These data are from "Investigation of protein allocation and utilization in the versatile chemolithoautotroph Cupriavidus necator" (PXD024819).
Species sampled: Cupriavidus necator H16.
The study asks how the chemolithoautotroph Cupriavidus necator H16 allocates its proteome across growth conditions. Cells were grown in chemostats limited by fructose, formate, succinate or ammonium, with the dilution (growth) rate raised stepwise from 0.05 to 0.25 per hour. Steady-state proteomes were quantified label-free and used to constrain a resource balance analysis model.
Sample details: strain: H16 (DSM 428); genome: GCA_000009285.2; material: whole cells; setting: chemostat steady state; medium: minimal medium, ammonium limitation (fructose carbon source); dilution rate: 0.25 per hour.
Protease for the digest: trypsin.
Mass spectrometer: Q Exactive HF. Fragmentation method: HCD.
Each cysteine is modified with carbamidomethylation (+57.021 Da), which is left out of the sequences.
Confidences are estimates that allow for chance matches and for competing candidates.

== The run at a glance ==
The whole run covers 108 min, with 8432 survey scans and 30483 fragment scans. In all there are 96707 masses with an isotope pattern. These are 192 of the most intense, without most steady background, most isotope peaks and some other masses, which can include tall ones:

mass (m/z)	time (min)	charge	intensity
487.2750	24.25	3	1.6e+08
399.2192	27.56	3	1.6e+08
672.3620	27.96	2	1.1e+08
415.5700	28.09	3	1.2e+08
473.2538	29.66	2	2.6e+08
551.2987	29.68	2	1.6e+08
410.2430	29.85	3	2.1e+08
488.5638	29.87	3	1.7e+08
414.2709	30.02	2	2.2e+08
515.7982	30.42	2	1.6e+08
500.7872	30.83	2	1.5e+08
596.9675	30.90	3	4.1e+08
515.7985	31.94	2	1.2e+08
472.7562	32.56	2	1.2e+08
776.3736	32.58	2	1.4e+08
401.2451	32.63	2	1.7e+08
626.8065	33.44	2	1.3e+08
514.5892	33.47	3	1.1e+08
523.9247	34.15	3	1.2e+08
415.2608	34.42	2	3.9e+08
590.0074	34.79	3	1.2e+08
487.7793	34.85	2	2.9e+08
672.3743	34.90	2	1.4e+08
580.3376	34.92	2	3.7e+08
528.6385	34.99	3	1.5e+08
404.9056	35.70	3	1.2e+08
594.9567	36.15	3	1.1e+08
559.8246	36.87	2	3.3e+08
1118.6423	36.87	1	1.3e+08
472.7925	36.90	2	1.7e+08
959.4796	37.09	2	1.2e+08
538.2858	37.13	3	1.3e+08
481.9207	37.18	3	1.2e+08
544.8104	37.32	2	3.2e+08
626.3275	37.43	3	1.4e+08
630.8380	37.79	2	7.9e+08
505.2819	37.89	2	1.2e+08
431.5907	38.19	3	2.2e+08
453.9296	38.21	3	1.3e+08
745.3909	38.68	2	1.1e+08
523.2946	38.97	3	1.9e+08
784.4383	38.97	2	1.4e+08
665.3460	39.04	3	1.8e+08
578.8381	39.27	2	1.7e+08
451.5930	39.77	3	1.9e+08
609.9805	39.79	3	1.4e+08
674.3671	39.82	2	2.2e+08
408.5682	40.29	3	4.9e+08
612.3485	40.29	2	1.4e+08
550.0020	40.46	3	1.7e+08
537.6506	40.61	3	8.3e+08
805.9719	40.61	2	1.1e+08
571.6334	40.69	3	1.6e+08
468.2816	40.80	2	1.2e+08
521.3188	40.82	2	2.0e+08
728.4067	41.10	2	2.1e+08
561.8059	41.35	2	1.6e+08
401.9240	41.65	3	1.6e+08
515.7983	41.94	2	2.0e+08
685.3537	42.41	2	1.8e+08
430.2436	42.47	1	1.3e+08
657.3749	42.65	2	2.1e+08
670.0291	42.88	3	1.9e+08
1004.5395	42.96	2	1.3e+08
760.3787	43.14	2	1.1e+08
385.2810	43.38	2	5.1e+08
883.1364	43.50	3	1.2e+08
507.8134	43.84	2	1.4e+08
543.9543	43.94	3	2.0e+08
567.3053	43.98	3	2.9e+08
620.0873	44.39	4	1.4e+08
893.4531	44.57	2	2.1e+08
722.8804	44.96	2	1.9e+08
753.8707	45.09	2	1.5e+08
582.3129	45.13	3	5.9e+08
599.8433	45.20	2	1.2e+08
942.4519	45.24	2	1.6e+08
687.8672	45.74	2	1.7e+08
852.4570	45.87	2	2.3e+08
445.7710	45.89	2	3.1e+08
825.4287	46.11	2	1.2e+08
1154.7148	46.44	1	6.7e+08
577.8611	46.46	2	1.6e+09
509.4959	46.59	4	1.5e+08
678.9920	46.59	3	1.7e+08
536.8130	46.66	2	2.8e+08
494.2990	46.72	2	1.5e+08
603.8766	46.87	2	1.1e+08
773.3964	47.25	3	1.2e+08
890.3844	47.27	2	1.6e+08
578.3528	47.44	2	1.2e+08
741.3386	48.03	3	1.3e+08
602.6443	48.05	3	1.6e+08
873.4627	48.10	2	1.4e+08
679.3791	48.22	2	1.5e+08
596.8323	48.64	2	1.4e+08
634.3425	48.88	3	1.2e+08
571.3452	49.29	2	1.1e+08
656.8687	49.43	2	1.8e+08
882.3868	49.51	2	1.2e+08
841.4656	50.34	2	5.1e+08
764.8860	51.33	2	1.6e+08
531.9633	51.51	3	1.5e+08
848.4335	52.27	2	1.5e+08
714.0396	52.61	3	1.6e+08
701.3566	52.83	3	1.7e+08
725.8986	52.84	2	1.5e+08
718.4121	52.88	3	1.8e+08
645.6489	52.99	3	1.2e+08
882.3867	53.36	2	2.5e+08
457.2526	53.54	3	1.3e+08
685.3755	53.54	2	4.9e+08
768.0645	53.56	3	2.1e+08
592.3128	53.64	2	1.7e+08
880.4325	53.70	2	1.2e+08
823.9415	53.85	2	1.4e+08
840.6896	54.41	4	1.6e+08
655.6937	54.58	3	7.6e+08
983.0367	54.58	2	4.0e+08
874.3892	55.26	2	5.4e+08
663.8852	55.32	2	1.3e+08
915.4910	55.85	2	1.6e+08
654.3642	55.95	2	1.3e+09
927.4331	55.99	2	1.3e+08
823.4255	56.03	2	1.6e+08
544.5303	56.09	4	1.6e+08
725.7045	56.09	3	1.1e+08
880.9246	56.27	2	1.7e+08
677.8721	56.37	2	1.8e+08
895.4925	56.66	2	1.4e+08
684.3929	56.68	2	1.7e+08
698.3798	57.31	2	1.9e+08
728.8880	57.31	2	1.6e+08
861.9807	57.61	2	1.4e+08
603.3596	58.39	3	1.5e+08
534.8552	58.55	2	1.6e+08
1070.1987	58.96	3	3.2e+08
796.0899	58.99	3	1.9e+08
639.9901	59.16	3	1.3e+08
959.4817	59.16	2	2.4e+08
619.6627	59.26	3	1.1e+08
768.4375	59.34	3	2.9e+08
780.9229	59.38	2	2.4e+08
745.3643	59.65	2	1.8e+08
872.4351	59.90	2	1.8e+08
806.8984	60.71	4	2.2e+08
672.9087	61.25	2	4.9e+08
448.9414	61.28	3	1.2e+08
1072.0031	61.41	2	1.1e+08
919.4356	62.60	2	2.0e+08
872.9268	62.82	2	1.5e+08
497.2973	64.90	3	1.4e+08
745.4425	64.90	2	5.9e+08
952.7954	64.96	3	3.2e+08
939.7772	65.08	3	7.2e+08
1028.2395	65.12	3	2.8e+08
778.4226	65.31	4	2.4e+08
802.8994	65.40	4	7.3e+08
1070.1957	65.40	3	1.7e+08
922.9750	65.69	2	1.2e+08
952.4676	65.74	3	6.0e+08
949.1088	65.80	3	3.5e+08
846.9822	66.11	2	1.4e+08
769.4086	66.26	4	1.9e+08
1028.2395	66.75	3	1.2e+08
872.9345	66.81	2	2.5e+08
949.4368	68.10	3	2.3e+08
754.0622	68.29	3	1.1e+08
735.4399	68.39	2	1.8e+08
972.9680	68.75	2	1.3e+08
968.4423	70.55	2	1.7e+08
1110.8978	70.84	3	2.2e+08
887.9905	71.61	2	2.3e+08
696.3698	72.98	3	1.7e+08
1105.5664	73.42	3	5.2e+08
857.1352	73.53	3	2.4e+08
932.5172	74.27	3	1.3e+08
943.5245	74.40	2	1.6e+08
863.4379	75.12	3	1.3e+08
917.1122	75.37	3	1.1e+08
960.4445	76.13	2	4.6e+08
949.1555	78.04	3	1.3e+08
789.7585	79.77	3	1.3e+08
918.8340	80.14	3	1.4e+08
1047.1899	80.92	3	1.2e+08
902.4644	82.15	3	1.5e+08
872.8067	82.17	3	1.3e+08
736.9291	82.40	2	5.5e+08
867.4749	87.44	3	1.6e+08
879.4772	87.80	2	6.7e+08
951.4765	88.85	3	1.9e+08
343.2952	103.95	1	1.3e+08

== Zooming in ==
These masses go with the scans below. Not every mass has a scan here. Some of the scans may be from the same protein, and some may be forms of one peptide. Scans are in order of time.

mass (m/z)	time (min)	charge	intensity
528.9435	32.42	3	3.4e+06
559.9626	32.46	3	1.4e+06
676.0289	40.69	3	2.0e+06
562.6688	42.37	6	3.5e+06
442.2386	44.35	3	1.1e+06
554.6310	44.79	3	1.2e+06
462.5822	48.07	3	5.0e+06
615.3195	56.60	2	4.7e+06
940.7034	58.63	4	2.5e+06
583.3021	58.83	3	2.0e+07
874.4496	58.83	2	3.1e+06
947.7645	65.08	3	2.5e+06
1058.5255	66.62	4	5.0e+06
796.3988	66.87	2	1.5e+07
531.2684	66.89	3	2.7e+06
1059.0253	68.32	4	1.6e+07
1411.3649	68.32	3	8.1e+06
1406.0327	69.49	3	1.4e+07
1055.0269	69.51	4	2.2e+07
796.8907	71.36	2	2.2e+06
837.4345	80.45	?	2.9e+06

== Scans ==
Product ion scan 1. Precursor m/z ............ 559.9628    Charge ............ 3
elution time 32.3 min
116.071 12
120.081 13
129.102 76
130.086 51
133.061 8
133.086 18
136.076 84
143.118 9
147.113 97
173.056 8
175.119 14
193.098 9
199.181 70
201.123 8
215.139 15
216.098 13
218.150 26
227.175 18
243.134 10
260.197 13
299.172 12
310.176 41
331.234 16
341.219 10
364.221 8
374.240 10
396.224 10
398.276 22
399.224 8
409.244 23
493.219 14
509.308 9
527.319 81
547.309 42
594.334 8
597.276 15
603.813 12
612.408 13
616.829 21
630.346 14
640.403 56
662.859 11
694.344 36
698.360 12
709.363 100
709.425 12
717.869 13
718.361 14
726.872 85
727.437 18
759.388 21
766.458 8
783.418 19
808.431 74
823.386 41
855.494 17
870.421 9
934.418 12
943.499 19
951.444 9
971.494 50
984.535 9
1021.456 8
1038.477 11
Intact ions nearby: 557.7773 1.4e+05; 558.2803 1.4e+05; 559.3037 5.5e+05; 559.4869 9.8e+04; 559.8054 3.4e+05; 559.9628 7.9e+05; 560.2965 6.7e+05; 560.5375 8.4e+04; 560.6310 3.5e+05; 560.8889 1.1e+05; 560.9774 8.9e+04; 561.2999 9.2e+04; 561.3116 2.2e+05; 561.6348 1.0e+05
Peak identities: [(147.113, "y1 +K"), (218.150, "y2 +A"), (331.234, "y3 +L"), (547.309, "y5 +SE"), (694.344, "y6 +M[+15.9949]"), (823.386, "y7 +E"), (951.444, "y8 +Q"), (1038.477, "y9 +S"), (398.276, "b4"), (527.319, "b5 +E"), (640.403, "b6 +I"), (727.437, "b7 +S"), (364.221, "b7^2"), (855.494, "b8 +Q"), (984.535, "b9 +E"), (129.102, "y1-H2O"), (130.086, "y1-NH3"), (201.123, "y2-NH3"), (630.346, "y6-CH4SO"), (759.388, "y7-CH4SO"), (934.418, "y8-NH3"), (1021.456, "y9-NH3"), (509.308, "b5-H2O"), (709.425, "b7-H2O"), (612.408, "a6"), (399.224, "internal GVLE")]
Matches:
- KGVLEISQEM[+15.9949]SELAK, 0.99

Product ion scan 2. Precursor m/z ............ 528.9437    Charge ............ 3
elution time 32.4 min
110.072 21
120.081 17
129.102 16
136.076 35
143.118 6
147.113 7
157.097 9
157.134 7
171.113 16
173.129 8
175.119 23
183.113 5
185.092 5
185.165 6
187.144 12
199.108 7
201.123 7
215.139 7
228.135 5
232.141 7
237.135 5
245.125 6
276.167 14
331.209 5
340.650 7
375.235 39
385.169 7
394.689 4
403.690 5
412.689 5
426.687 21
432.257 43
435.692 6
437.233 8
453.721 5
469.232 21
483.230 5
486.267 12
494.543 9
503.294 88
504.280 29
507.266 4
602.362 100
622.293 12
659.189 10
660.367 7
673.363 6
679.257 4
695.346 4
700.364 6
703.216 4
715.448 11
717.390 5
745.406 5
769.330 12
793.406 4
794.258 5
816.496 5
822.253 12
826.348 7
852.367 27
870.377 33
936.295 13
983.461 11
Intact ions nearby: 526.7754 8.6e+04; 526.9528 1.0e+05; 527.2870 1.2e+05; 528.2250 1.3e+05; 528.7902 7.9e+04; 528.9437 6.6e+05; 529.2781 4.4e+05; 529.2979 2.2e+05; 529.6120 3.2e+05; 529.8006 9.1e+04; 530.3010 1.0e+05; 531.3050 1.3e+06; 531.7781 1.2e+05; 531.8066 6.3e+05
Peak identities: [(175.119, "y1 +R"), (375.235, "y3 +LS"), (432.257, "y4 +G"), (503.294, "y5 +A"), (602.362, "y6 +V"), (715.448, "y7 +L"), (816.496, "y8 +T"), (157.097, "b2 +GV"), (228.135, "b3 +A"), (507.266, "b6 +HAA"), (622.293, "b7 +D"), (769.330, "b8 +M[+15.9949]"), (385.169, "b8^2"), (870.377, "b9 +T"), (435.692, "b9^2"), (983.461, "b10 +L"), (245.125, "y2-NH3"), (486.267, "y5-NH3"), (852.367, "b9-H2O"), (426.687, "b9-H2O^2"), (483.230, "b10-H2O^2"), (129.102, "a2"), (143.118, "internal VA-CO"), (171.113, "internal VA"), (173.129, "internal LS-CO"), (183.113, "internal LS-H2O"), (187.144, "internal TL-CO"), (201.123, "internal LS"), (215.139, "internal TL"), (110.072, "immonium H")]
Matches:
- GVAHAADM[+15.9949]TLVAGLSR, 0.99

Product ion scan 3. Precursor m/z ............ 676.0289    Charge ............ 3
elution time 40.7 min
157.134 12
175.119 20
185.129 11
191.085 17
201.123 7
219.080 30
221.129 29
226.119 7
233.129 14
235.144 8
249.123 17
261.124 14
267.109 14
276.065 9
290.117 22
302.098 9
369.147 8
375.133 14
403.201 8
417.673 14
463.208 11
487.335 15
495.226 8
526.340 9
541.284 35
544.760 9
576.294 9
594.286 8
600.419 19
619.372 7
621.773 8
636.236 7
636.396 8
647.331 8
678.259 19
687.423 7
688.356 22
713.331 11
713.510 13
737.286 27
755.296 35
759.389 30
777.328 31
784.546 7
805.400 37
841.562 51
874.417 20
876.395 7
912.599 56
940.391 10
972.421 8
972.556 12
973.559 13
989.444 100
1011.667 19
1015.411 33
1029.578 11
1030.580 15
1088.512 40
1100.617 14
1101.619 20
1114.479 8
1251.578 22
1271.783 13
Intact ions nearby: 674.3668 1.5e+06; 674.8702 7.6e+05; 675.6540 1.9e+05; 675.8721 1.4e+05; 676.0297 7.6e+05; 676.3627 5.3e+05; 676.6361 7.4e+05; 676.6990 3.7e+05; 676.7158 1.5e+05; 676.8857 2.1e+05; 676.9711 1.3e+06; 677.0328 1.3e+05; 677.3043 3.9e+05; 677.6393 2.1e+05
Peak identities: [(487.335, "y4"), (600.419, "y5 +L"), (713.510, "y6 +L"), (784.546, "y7 +A"), (841.562, "y8 +G"), (912.599, "y9 +A"), (1011.667, "y10 +V"), (1271.783, "y12 +PY"), (636.396, "y12^2"), (267.109, "b2 +HE"), (755.296, "b8"), (1015.411, "b10 +PY"), (1114.479, "b11 +V"), (621.773, "b13^2 +AG"), (636.236, "b7-H2O"), (737.286, "b8-H2O"), (369.147, "b8-H2O^2"), (417.673, "b9-H2O^2")]
Matches:
- HEAGDGSTPYVAGALLAIRK, 0.90
Another precursor seems to contribute: M[+15.9949]AALCDVYVNDAFGTAHR, charge 3, m/z 676.31; its peaks: y1 175.119, b2 219.080, b3 290.117, b4 403.201, y5 541.284, b6 678.259, y6 688.356, y7 759.389, b7 777.328, y8 874.417, b8 940.391

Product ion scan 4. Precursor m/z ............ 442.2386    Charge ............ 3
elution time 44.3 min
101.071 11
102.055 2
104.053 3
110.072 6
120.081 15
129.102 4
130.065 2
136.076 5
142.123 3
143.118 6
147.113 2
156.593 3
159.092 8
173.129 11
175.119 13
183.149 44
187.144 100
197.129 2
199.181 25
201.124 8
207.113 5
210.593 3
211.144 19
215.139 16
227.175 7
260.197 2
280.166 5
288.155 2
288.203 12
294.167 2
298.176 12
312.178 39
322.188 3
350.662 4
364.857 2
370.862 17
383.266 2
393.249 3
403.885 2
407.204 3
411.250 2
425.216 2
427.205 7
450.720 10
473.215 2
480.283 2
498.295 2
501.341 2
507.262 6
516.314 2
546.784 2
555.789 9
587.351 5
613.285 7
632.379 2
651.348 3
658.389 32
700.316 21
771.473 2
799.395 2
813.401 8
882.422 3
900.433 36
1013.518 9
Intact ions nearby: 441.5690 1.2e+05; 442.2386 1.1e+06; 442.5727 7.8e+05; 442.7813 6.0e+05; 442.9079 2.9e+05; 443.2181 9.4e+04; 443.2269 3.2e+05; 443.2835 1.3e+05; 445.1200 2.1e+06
Peak identities: [(175.119, "y1 +R"), (312.178, "y2 +H"), (156.593, "y2^2"), (427.205, "y3 +D"), (613.285, "y4 +W"), (700.316, "y5 +S"), (350.662, "y5^2"), (813.401, "y6 +L"), (407.204, "y6^2"), (900.433, "y7 +S"), (450.720, "y7^2"), (507.262, "y8^2 +L"), (555.789, "y9^2 +P"), (370.862, "y9^3"), (215.139, "b2 +TL"), (294.167, "y2-H2O"), (882.422, "y7-H2O"), (546.784, "y9-H2O^2"), (197.129, "b2-H2O"), (187.144, "a2"), (173.129, "internal LS-CO"), (183.149, "internal LP-CO"), (201.124, "internal LS"), (211.144, "internal LP"), (280.166, "internal PLS-H2O"), (288.155, "internal SLS"), (298.176, "internal PLS"), (498.295, "internal PLSLS"), (110.072, "immonium H"), (159.092, "immonium W")]
Matches:
- TLPLSLSWDHR, 0.99

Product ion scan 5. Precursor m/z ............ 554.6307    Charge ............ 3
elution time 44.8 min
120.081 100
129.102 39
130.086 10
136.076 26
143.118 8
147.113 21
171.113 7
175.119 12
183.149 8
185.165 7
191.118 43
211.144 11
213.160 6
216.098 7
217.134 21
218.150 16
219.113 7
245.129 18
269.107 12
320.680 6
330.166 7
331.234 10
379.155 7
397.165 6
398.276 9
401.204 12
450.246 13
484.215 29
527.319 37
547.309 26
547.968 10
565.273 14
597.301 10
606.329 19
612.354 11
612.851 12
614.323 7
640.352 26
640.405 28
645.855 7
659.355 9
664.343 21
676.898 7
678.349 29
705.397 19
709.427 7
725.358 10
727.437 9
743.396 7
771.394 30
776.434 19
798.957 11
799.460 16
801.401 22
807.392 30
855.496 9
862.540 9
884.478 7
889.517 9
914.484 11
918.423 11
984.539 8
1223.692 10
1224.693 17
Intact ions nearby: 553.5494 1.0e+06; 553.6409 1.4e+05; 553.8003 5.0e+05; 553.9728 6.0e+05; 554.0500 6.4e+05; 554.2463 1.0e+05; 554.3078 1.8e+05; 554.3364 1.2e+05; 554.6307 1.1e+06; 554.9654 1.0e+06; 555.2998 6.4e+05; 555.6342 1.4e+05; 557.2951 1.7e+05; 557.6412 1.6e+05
Against scan 1, the neutral mass is about 16.00 Da lighter. The peaks in common include scan 1's b6, b7, b8, b9, y1, y2, y3 and y5. Moved by the same mass: that scan's y6 to 678.349, y7 to 807.392.
Peak identities: [(147.113, "y1 +K"), (218.150, "y2 +A"), (331.234, "y3 +L"), (547.309, "y5 +SE"), (678.349, "y6 +M"), (807.392, "y7 +E"), (398.276, "b4"), (527.319, "b5 +E"), (640.405, "b6 +I"), (727.437, "b7 +S"), (855.496, "b8 +Q"), (984.539, "b9 +E"), (129.102, "y1-H2O"), (130.086, "y1-NH3"), (918.423, "y8-NH3"), (709.427, "b7-H2O"), (330.166, "internal EIS"), (401.204, "internal SELA")]
Matches:
- KGVLEISQEMSELAK, 0.99
Another precursor seems to contribute: AFQMHPFKPLVLHVDFQR, charge 4, m/z 553.30; its peaks: y1 175.119, b2 219.113, y3 450.246, y4 565.273, y5 664.343, y6 801.401, y7 914.484, y10 1223.692

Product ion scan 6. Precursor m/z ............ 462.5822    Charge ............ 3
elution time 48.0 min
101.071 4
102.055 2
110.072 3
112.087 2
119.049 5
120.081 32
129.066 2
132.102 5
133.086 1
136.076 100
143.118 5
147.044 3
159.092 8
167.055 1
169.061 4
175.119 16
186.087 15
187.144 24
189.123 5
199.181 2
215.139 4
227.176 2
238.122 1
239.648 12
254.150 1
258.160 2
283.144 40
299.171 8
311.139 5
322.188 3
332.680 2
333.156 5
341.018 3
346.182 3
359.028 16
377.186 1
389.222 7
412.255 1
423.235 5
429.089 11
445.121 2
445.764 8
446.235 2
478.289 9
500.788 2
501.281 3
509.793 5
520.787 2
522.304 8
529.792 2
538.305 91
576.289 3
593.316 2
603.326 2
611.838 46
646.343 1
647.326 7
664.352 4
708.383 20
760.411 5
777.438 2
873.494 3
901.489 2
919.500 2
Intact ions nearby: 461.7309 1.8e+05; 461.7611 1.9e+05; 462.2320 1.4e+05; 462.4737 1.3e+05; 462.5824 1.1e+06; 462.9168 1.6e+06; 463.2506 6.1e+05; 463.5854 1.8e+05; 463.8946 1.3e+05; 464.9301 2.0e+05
Peak identities: [(175.119, "y1 +R"), (478.289, "y3 +FR"), (239.648, "y3^2"), (593.316, "y4 +D"), (664.352, "y5 +A"), (332.680, "y5^2"), (777.438, "y6 +L"), (389.222, "y6^2"), (445.764, "y7^2 +L"), (509.793, "y8^2 +Q"), (538.305, "y9^2 +G"), (611.838, "y10^2 +F"), (311.139, "b2 +YF"), (576.289, "y4-NH3"), (646.343, "y5-H2O"), (647.326, "y5-NH3"), (760.411, "y6-NH3"), (873.494, "y7-NH3"), (500.788, "y8-H2O^2"), (501.281, "y8-NH3^2"), (529.792, "y9-NH3^2"), (603.326, "y10-NH3^2"), (283.144, "a2"), (186.087, "internal GQ"), (199.181, "internal LL-CO"), (227.176, "internal LL"), (299.171, "internal GQL"), (333.156, "internal FGQ"), (412.255, "internal GQLL"), (101.071, "immonium Q"), (112.087, "immonium R-NH3"), (120.081, "immonium F"), (136.076, "immonium Y")]
Matches:
- YFGQLLADFRR, 0.99

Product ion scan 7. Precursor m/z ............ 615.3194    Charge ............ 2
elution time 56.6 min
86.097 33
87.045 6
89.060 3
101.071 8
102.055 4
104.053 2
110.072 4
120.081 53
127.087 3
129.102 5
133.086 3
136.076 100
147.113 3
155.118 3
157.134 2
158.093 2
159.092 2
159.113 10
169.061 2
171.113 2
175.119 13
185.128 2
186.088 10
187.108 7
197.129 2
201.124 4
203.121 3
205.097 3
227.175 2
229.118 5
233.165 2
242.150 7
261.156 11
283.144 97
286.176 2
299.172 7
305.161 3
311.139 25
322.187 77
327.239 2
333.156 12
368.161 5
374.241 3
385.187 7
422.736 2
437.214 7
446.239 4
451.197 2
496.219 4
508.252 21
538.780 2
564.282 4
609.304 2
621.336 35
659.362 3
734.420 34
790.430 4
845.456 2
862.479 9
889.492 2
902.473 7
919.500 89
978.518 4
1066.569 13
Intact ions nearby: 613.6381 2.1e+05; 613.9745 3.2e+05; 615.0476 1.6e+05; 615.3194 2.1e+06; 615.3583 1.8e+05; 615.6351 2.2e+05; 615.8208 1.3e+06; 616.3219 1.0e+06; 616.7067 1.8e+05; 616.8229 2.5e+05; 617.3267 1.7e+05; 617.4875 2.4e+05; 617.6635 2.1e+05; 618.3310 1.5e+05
Compared with scan 6, this peptide measures about 156.10 Da lighter. Shared peaks include scan 6's b2 and y1. Moved by the same mass: scan 6's y3 to 322.187 (y2 here), y4 to 437.214 (y3 here), y5 to 508.252 (y4 here), y6 to 621.336 (y5 here).
Peak identities: [(175.119, "y1 +R"), (322.187, "y2 +F"), (437.214, "y3 +D"), (508.252, "y4 +A"), (621.336, "y5 +L"), (734.420, "y6 +L"), (862.479, "y7 +Q"), (919.500, "y8 +G"), (1066.569, "y9 +F"), (311.139, "b2 +YF"), (368.161, "b3 +G"), (496.219, "b4 +Q"), (609.304, "b5 +L"), (158.093, "y1-NH3"), (305.161, "y2-NH3"), (845.456, "y7-NH3"), (422.736, "y7-H2O^2"), (902.473, "y8-NH3"), (283.144, "a2"), (157.134, "internal LA-CO"), (185.128, "internal LA"), (186.088, "internal GQ"), (205.097, "internal FG"), (227.175, "internal LL"), (242.150, "internal QL"), (299.172, "internal GQL"), (333.156, "internal FGQ"), (446.239, "internal FGQL"), (86.097, "immonium L/I"), (101.071, "immonium Q"), (120.081, "immonium F"), (136.076, "immonium Y")]
Matches:
- YFGQLLADFR, 0.99

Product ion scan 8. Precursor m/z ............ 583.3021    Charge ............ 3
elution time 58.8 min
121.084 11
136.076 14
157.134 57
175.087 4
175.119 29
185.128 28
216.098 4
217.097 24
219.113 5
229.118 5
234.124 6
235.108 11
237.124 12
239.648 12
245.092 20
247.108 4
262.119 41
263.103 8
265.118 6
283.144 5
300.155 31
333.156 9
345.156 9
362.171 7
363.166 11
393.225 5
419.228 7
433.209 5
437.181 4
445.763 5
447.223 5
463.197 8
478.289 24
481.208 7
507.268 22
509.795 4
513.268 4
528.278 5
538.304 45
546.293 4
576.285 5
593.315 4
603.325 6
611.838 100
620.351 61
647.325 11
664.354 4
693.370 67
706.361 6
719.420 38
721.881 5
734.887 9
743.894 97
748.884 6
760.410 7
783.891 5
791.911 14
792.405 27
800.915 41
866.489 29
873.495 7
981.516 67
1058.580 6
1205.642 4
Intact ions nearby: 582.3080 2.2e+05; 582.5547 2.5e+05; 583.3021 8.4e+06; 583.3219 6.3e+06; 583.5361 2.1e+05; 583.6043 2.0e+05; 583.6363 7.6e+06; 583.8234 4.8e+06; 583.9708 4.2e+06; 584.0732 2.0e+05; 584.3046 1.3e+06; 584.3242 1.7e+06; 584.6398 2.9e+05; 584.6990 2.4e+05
Compared with scan 6, this peptide measures about 362.16 Da heavier. Shared peaks include scan 6's y3, y3^2, y4, y5, y7^2, y8^2, y9^2 and y10^2.
Peak identities: [(175.119, "y1 +R"), (478.289, "y3 +FR"), (239.648, "y3^2"), (593.315, "y4 +D"), (664.354, "y5 +A"), (445.763, "y7^2 +LL"), (509.795, "y8^2 +Q"), (538.304, "y9^2 +G"), (611.838, "y10^2 +F"), (693.370, "y11^2 +Y"), (743.894, "y12^2 +T"), (800.915, "y13^2 +N"), (262.119, "b2 +FN"), (363.166, "b3 +T"), (576.285, "y4-NH3"), (647.325, "y5-NH3"), (760.410, "y6-NH3"), (873.495, "y7-NH3"), (1058.580, "y9-NH3"), (1205.642, "y10-NH3"), (603.325, "y10-NH3^2"), (734.887, "y12-H2O^2"), (791.911, "y13-H2O^2"), (792.405, "y13-NH3^2"), (245.092, "b2-NH3"), (345.156, "b3-H2O"), (234.124, "a2"), (216.098, "internal NT"), (235.108, "internal DF-CO"), (237.124, "internal TY-CO"), (247.108, "internal TY-H2O"), (263.103, "internal DF"), (265.118, "internal TY"), (333.156, "internal FGQ"), (136.076, "immonium Y")]
Matches:
- FNTYFGQLLADFRR, 0.99
Another precursor seems to contribute: ALDFVLNFAR, charge 2, m/z 583.32; its peaks: b2 185.128, b3 300.155, y3 393.225, b4 447.223, y4 507.268, b5 546.293, y5 620.351, y6 719.420, y7 866.489, y8 981.516

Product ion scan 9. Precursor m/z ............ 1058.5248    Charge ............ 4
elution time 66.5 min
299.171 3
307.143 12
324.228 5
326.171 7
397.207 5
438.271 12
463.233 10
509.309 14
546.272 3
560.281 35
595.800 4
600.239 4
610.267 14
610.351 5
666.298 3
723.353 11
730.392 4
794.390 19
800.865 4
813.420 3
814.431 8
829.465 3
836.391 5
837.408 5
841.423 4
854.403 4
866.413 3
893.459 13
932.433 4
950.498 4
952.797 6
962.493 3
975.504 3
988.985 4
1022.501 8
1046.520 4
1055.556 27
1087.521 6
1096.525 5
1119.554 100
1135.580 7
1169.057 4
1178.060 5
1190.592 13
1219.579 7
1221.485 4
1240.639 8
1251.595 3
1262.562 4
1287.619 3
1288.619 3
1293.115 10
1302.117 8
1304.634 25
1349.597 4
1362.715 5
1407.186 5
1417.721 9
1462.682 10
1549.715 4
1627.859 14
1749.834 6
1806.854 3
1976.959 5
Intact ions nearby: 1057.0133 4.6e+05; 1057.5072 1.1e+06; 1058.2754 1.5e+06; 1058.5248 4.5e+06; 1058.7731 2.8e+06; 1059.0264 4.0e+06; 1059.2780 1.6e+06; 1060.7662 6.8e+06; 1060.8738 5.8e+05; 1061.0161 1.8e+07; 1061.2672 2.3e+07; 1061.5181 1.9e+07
Peak identities: [(307.143, "y2 +CK"), (463.233, "y4 +GV"), (610.267, "y5 +M[+15.9949]"), (723.353, "y6 +I"), (794.390, "y7 +A"), (893.459, "y8 +V"), (1022.501, "y9 +E"), (1119.554, "y10 +P"), (560.281, "y10^2"), (1190.592, "y11 +A"), (595.800, "y11^2"), (1304.634, "y12 +N"), (1417.721, "y13 +I"), (1627.859, "y15 +PI"), (814.431, "y15^2"), (841.423, "b7"), (1262.562, "b11"), (1349.597, "b12 +S"), (1462.682, "b13 +I"), (1549.715, "b14 +S"), (1749.834, "b16 +SL"), (1806.854, "b17 +G"), (932.433, "b18^2 +G"), (1976.959, "b19 +L"), (988.985, "b19^2"), (1096.525, "b22^2 +GGT"), (1178.060, "b23^2 +Y"), (1251.595, "b24^2 +F"), (1302.117, "b25^2 +T"), (1407.186, "b27^2 +PI"), (546.272, "y5-CH4SO"), (730.392, "y7-CH4SO"), (829.465, "y8-CH4SO"), (1055.556, "y10-CH4SO"), (1240.639, "y12-CH4SO"), (1287.619, "y12-NH3"), (666.298, "b12-H2O^2"), (866.413, "b16-H2O^2"), (1087.521, "b22-H2O^2"), (1169.057, "b23-H2O^2"), (1293.115, "b25-H2O^2"), (299.171, "internal INA"), (324.228, "internal PII"), (326.171, "internal PEV"), (397.207, "internal APEV"), (438.271, "internal PIIN"), (509.309, "internal PIINA"), (1288.619, "y12-NH3+i")]
Matches:
- LKPDQMQGGCFSISSLGGLGGTYFTPIINAPEVAIM[+15.9949]GVCK via the M+1 peak, 0.70
- LKPDQMQGGCFSISSLGGIGGTYFTPIINAPEVAIM[+15.9949]GVCK via the M+1 peak, 0.30
I/L variants: identical fragment masses.

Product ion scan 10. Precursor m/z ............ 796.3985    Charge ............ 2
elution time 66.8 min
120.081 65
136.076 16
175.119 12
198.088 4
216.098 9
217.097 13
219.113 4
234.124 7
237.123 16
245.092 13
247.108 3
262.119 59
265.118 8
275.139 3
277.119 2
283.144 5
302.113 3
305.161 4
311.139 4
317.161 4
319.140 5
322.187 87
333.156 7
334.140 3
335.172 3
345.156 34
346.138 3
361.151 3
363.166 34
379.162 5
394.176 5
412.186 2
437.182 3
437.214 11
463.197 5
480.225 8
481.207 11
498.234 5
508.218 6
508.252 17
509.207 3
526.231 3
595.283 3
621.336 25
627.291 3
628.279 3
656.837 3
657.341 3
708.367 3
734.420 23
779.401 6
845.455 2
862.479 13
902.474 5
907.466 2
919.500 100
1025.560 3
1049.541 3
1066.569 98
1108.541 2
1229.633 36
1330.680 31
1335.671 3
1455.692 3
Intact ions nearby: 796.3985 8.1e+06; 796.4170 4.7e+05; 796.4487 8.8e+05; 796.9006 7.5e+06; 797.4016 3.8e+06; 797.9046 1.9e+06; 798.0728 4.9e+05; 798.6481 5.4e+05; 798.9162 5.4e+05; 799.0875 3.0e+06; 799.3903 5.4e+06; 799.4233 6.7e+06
Compared with scan 8, this peptide measures about 156.10 Da lighter. The peaks in common include that scan's b2, b3 and y1. Shifted by that mass: that scan's y3 to 322.187 (y2 here), y4 to 437.214 (y3 here), y5 to 508.252 (y4 here).
Peak identities: [(175.119, "y1 +R"), (322.187, "y2 +F"), (437.214, "y3 +D"), (508.252, "y4 +A"), (621.336, "y5 +L"), (734.420, "y6 +L"), (862.479, "y7 +Q"), (919.500, "y8 +G"), (1066.569, "y9 +F"), (1229.633, "y10 +Y"), (1330.680, "y11 +T"), (262.119, "b2 +FN"), (363.166, "b3 +T"), (526.231, "b4 +Y"), (305.161, "y2-NH3"), (845.455, "y7-NH3"), (902.474, "y8-NH3"), (1049.541, "y9-NH3"), (656.837, "y11-H2O^2"), (245.092, "b2-NH3"), (345.156, "b3-H2O"), (346.138, "b3-NH3"), (508.218, "b4-H2O"), (509.207, "b4-NH3"), (234.124, "a2"), (335.172, "a3"), (498.234, "a4"), (198.088, "internal NT-H2O"), (216.098, "internal NT"), (237.123, "internal TY-CO"), (247.108, "internal TY-H2O"), (265.118, "internal TY"), (283.144, "internal YF-CO"), (311.139, "internal YF"), (333.156, "internal FGQ"), (334.140, "internal ADF"), (361.151, "internal NTY-H2O"), (379.162, "internal NTY"), (394.176, "internal TYF-H2O"), (412.186, "internal TYF"), (120.081, "immonium F"), (136.076, "immonium Y"), (657.341, "y11-H2O^2+i")]
Matches:
- FNTYFGQLLADFR, 0.99

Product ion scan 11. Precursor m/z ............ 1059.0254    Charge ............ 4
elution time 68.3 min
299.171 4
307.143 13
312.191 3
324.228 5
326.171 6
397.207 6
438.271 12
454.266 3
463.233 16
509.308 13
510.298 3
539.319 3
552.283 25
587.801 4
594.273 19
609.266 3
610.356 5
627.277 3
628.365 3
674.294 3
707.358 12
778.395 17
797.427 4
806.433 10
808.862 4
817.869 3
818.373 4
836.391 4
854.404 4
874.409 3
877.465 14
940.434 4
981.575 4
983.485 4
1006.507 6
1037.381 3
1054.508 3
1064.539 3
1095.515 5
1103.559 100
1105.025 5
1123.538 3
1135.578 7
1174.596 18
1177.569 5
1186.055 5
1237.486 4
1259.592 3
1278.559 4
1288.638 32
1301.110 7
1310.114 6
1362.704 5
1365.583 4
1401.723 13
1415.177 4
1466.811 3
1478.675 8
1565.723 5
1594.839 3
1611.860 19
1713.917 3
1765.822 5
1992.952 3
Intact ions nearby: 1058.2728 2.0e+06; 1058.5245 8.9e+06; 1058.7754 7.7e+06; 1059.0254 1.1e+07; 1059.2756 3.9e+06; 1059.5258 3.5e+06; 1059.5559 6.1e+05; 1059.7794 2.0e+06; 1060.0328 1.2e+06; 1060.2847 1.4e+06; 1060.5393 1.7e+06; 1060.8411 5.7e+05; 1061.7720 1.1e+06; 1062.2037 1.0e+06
Peak identities: [(307.143, "y2 +CK"), (463.233, "y4 +GV"), (594.273, "y5 +M"), (707.358, "y6 +I"), (778.395, "y7 +A"), (877.465, "y8 +V"), (1006.507, "y9 +E"), (1103.559, "y10 +P"), (552.283, "y10^2"), (1174.596, "y11 +A"), (587.801, "y11^2"), (1288.638, "y12 +N"), (1401.723, "y13 +I"), (1611.860, "y15 +PI"), (806.433, "y15^2"), (454.266, "b4"), (1278.559, "b11"), (1365.583, "b12 +S"), (1478.675, "b13 +I"), (1765.822, "b16 +SSL"), (940.434, "b18^2 +GG"), (1992.952, "b19 +L"), (1186.055, "b23^2"), (1259.592, "b24^2 +F"), (1310.114, "b25^2 +T"), (1415.177, "b27^2 +PI"), (1594.839, "y15-NH3"), (797.427, "y15-H2O^2"), (674.294, "b12-H2O^2"), (817.869, "b15-H2O^2"), (874.409, "b16-H2O^2"), (1095.515, "b22-H2O^2"), (1301.110, "b25-H2O^2"), (299.171, "internal INA"), (312.191, "internal TPI"), (324.228, "internal PII"), (326.171, "internal PEV"), (397.207, "internal APEV"), (438.271, "internal PIIN"), (509.308, "internal PIINA"), (818.373, "b15-H2O^2+i")]
Matches:
- LKPDQM[+15.9949]QGGCFSISSLGGLGGTYFTPIINAPEVAIMGVCK via the M+3 peak, 0.70
- LKPDQM[+15.9949]QGGCFSISSLGGIGGTYFTPIINAPEVAIMGVCK via the M+3 peak, 0.30
I/L variants: identical fragment masses.

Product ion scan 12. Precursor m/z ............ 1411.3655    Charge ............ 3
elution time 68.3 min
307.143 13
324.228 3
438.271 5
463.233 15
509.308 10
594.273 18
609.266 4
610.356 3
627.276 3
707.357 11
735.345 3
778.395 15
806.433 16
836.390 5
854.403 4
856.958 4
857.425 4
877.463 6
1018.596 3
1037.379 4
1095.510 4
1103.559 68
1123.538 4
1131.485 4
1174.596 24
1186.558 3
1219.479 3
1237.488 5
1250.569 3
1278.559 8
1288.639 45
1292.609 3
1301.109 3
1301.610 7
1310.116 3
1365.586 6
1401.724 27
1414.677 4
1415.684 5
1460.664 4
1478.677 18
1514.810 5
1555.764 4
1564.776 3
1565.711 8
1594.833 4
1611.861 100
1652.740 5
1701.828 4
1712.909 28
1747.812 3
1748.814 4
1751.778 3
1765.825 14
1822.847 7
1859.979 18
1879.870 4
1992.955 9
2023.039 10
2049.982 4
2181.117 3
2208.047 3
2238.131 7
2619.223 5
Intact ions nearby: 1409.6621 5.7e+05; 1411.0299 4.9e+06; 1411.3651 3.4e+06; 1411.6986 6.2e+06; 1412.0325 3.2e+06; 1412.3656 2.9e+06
Peak identities: [(307.143, "y2 +CK"), (463.233, "y4 +GV"), (594.273, "y5 +M"), (707.357, "y6 +I"), (778.395, "y7 +A"), (877.463, "y8 +V"), (1103.559, "y10 +PE"), (1174.596, "y11 +A"), (1288.639, "y12 +N"), (1401.724, "y13 +I"), (1514.810, "y14 +I"), (1611.861, "y15 +P"), (806.433, "y15^2"), (1712.909, "y16 +T"), (856.958, "y16^2"), (1859.979, "y17 +F"), (2023.039, "y18 +Y"), (2181.117, "y20 +GT"), (2238.131, "y21 +G"), (857.425, "b7"), (1131.485, "b10 +GGC"), (1278.559, "b11 +F"), (1365.586, "b12 +S"), (1478.677, "b13 +I"), (1565.711, "b14 +S"), (1652.740, "b15 +S"), (1765.825, "b16 +L"), (1822.847, "b17 +G"), (1879.870, "b18 +G"), (1992.955, "b19 +L"), (2049.982, "b20 +G"), (2208.047, "b22 +GT"), (2619.223, "b25 +YFT"), (1310.116, "b25^2"), (1594.833, "y15-NH3"), (1414.677, "b13-CH4SO"), (1460.664, "b13-H2O"), (1701.828, "b16-CH4SO"), (1747.812, "b16-H2O"), (1095.510, "b22-H2O^2"), (1301.109, "b25-H2O^2"), (1301.610, "b25-NH3^2"), (1555.764, "b30-NH3^2"), (1250.569, "a11"), (324.228, "internal PII"), (438.271, "internal PIIN"), (509.308, "internal PIINA"), (1415.684, "b13-CH4SO+i"), (1748.814, "b16-H2O+i")]
Matches:
- LKPDQM[+15.9949]QGGCFSISSLGGLGGTYFTPIINAPEVAIMGVCK via the M+2 peak, 0.70
- LKPDQM[+15.9949]QGGCFSISSLGGIGGTYFTPIINAPEVAIMGVCK via the M+2 peak, 0.30
I/L variants: identical fragment masses.

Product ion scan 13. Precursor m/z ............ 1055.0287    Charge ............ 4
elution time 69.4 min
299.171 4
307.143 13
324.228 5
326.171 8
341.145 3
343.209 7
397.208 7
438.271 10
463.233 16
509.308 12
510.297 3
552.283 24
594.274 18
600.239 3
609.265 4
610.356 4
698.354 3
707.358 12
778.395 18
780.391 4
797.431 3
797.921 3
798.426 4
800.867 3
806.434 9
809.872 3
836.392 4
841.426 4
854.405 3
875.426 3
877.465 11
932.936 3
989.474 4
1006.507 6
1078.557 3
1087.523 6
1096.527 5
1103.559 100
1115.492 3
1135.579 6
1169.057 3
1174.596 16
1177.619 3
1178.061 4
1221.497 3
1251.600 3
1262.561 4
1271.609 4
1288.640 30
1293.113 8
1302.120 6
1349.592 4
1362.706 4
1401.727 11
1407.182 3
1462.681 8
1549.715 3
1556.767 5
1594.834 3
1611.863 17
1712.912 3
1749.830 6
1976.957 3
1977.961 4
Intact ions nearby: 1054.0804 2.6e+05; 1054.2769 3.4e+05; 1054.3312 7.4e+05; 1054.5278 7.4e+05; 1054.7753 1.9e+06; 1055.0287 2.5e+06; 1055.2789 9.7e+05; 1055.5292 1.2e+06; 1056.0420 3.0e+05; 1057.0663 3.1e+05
Peak identities: [(307.143, "y2 +CK"), (463.233, "y4 +GV"), (594.274, "y5 +M"), (707.358, "y6 +I"), (778.395, "y7 +A"), (877.465, "y8 +V"), (1006.507, "y9 +E"), (1103.559, "y10 +P"), (552.283, "y10^2"), (1174.596, "y11 +A"), (1288.640, "y12 +N"), (1401.727, "y13 +I"), (1611.863, "y15 +PI"), (806.434, "y15^2"), (1712.912, "y16 +T"), (841.426, "b7"), (1115.492, "b10 +GGC"), (1262.561, "b11 +F"), (1349.592, "b12 +S"), (1462.681, "b13 +I"), (1549.715, "b14 +S"), (1749.830, "b16 +SL"), (875.426, "b16^2"), (1976.957, "b19 +GGL"), (1096.527, "b22^2 +GGT"), (1178.061, "b23^2 +Y"), (1251.600, "b24^2 +F"), (1302.120, "b25^2 +T"), (1407.182, "b27^2 +PI"), (989.474, "y9-NH3"), (1271.609, "y12-NH3"), (1594.834, "y15-NH3"), (797.431, "y15-H2O^2"), (797.921, "y15-NH3^2"), (1977.961, "y38-H2O^2"), (809.872, "b15-H2O^2"), (1087.523, "b22-H2O^2"), (1169.057, "b23-H2O^2"), (1293.113, "b25-H2O^2"), (299.171, "internal INA"), (324.228, "internal PII"), (326.171, "internal PEV"), (341.145, "internal PDQ"), (397.208, "internal APEV"), (438.271, "internal PIIN"), (509.308, "internal PIINA"), (798.426, "y15-NH3^2+i")]
Matches:
- LKPDQMQGGCFSISSLGGLGGTYFTPIINAPEVAIMGVCK via the M+3 peak, 0.70
- LKPDQMQGGCFSISSLGGIGGTYFTPIINAPEVAIMGVCK via the M+3 peak, 0.30
I/L variants: identical fragment masses.

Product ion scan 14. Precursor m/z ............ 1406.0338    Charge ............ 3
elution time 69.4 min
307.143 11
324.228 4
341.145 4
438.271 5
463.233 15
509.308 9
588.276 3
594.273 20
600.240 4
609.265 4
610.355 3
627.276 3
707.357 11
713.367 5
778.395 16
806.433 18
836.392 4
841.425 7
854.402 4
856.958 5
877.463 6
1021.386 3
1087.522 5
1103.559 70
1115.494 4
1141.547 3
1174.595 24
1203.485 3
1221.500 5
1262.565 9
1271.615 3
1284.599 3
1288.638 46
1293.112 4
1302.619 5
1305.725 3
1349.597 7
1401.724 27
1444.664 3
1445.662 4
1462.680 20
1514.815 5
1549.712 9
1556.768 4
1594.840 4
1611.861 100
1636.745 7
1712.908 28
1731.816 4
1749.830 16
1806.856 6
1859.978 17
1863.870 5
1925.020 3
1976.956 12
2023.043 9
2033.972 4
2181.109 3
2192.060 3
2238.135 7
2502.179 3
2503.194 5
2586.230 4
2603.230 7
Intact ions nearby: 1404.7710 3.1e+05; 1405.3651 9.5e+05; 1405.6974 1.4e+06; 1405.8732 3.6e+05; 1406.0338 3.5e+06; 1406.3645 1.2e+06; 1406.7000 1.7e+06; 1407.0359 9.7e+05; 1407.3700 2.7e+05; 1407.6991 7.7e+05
Peak identities: [(307.143, "y2 +CK"), (463.233, "y4 +GV"), (594.273, "y5 +M"), (707.357, "y6 +I"), (778.395, "y7 +A"), (877.463, "y8 +V"), (1103.559, "y10 +PE"), (1174.595, "y11 +A"), (1288.638, "y12 +N"), (1401.724, "y13 +I"), (1514.815, "y14 +I"), (1611.861, "y15 +P"), (806.433, "y15^2"), (1712.908, "y16 +T"), (856.958, "y16^2"), (1859.978, "y17 +F"), (2023.043, "y18 +Y"), (2181.109, "y20 +GT"), (2238.135, "y21 +G"), (713.367, "b6"), (841.425, "b7 +Q"), (1115.494, "b10 +GGC"), (1262.565, "b11 +F"), (1349.597, "b12 +S"), (1462.680, "b13 +I"), (1549.712, "b14 +S"), (1636.745, "b15 +S"), (1749.830, "b16 +L"), (1806.856, "b17 +G"), (1863.870, "b18 +G"), (1976.956, "b19 +L"), (2033.972, "b20 +G"), (2192.060, "b22 +GT"), (2502.179, "b24 +YF"), (2603.230, "b25 +T"), (1271.615, "y12-NH3"), (1594.840, "y15-NH3"), (1444.664, "b13-H2O"), (1445.662, "b13-NH3"), (1731.816, "b16-H2O"), (1087.522, "b22-H2O^2"), (1293.112, "b25-H2O^2"), (324.228, "internal PII"), (341.145, "internal PDQ"), (438.271, "internal PIIN"), (509.308, "internal PIINA"), (600.240, "internal PDQMQ"), (2503.194, "b24+i")]
Matches:
- LKPDQMQGGCFSISSLGGLGGTYFTPIINAPEVAIMGVCK via the M+2 peak, 0.70
- LKPDQMQGGCFSISSLGGIGGTYFTPIINAPEVAIMGVCK via the M+2 peak, 0.30
I/L variants: identical fragment masses.

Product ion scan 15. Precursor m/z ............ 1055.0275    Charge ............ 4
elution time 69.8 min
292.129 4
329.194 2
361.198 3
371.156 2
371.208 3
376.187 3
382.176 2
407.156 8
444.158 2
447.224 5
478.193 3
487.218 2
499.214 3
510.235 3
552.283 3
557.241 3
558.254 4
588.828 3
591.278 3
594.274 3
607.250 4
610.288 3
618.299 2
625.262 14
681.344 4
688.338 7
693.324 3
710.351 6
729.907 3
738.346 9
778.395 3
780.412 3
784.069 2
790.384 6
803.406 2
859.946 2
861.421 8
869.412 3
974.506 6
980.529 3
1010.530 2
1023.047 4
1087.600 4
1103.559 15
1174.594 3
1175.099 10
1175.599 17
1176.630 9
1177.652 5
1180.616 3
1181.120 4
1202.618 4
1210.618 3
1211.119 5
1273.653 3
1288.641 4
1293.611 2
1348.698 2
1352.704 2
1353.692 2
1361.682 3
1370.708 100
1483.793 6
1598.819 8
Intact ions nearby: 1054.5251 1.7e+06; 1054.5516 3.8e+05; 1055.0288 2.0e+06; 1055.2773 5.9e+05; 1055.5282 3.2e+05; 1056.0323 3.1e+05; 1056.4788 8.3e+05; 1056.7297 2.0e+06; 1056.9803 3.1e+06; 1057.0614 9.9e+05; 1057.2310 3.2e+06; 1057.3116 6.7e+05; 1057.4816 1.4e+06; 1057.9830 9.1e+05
Peak identities: [(594.274, "y5"), (778.395, "y7 +AI"), (1103.559, "y10 +PEV"), (552.283, "y10^2"), (1174.594, "y11 +A"), (1288.641, "y12 +N"), (558.254, "b10^2"), (1293.611, "b25-NH3^2"), (1175.599, "y11+i")]
Matches:
- LKPDQMQGGCFSISSLGGLGGTYFTPIINAPEVAIMGVCK via the M+3 peak, 0.40
- LKPDQMQGGCFSISSLGGIGGTYFTPIINAPEVAIMGVCK via the M+3 peak, 0.15
I/L variants: identical fragment masses.

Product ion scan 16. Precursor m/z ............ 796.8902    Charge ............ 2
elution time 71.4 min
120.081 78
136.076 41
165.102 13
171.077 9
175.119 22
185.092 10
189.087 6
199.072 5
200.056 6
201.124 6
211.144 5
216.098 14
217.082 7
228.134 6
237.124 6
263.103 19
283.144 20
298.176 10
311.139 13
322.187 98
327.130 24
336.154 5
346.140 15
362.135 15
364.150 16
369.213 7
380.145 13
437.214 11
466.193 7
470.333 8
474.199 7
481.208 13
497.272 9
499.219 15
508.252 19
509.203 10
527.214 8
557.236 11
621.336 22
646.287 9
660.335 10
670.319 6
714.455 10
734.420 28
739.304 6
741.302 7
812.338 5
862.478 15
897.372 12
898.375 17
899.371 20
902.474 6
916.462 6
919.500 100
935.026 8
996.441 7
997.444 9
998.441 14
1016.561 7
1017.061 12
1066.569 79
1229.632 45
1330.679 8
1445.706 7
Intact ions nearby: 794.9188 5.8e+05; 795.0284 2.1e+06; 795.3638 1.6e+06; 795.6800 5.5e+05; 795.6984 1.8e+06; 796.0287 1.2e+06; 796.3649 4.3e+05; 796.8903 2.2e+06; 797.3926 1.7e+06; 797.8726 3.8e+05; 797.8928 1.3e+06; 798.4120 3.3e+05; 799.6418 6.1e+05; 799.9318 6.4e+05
Compared with scan 10, the neutral mass is about 0.98 Da heavier. Recurring here: that scan's y4, y5, y6, y7, y8, y9, y10 and y11. Shifted by that mass: that scan's b2 to 263.103, b3 to 364.150, b4 to 527.214.
Peak identities: [(175.119, "y1 +R"), (322.187, "y2 +F"), (437.214, "y3 +D"), (508.252, "y4 +A"), (621.336, "y5 +L"), (734.420, "y6 +L"), (862.478, "y7 +Q"), (919.500, "y8 +G"), (1066.569, "y9 +F"), (1229.632, "y10 +Y"), (1330.679, "y11 +T"), (1445.706, "y12 +N[+0.9840]"), (263.103, "b2 +FN[+0.9840]"), (364.150, "b3 +T"), (527.214, "b4 +Y"), (902.474, "y8-NH3"), (346.140, "b3-H2O"), (509.203, "b4-H2O"), (336.154, "a3"), (499.219, "a4"), (189.087, "internal N[+0.9840]T-CO"), (199.072, "internal N[+0.9840]T-H2O"), (217.082, "internal N[+0.9840]T"), (283.144, "internal YF-CO"), (311.139, "internal YF"), (362.135, "internal N[+0.9840]TY-H2O"), (380.145, "internal N[+0.9840]TY"), (120.081, "immonium F"), (136.076, "immonium Y")]
Matches:
- FN[+0.9840]TYFGQLLADFR, 0.99

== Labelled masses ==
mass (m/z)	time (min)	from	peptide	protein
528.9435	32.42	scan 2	GVAHAADM[+15.9949]TLVAGLSR	4-hydroxy-tetrahydrodipicolinate reductase (A0A1K0IGY5)
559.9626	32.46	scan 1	KGVLEISQEM[+15.9949]SELAK	pdhB
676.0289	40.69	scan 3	HEAGDGSTPYVAGALLAIRK	4-hydroxy-tetrahydrodipicolinate reductase (A0A1K0IGY5)
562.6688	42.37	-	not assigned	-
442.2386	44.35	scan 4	TLPLSLSWDHR	pdhB
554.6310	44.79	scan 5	KGVLEISQEMSELAK	pdhB
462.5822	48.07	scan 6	YFGQLLADFRR	pdhB
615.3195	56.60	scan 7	YFGQLLADFR	pdhB
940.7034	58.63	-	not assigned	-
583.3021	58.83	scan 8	FNTYFGQLLADFRR	pdhB
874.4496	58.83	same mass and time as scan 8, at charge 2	FNTYFGQLLADFRR	pdhB
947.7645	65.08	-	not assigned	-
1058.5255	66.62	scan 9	LKPDQMQGGCFSISSLGGLGGTYFTPIINAPEVAIM[+15.9949]GVCK via the M+1 peak (I or L uncertain)	pdhB
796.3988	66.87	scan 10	FNTYFGQLLADFR	pdhB
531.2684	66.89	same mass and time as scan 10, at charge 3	FNTYFGQLLADFR	pdhB
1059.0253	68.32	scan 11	LKPDQM[+15.9949]QGGCFSISSLGGLGGTYFTPIINAPEVAIMGVCK via the M+3 peak (I or L uncertain)	pdhB
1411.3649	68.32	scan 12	LKPDQM[+15.9949]QGGCFSISSLGGLGGTYFTPIINAPEVAIMGVCK via the M+2 peak (I or L uncertain)	pdhB
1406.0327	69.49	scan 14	LKPDQMQGGCFSISSLGGLGGTYFTPIINAPEVAIMGVCK via the M+2 peak (I or L uncertain)	pdhB
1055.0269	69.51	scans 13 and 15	LKPDQMQGGCFSISSLGGLGGTYFTPIINAPEVAIMGVCK via the M+3 peak (I or L uncertain)	pdhB
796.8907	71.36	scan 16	FN[+0.9840]TYFGQLLADFR	pdhB
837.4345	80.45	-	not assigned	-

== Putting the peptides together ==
- Scans 1, 4, 5, 6, 7, 8, 9, 10, 11, 12, 13, 14 and 16: 7 peptides of Dihydrolipoyllysine-residue acetyltransferase component of pyruvate dehydrogenase complex (pdhB, Q59098). These scans cover residues 440-454, 461-500, 517-527 and 537-550 of its 553 residues. Scan 15 may belong here too.
- Scans 2 and 3: 2 peptides of 4-hydroxy-tetrahydrodipicolinate reductase (CNECB9_2870004, A0A1K0IGY5). These scans cover residues 23-38 and 232-251 of its 269 residues.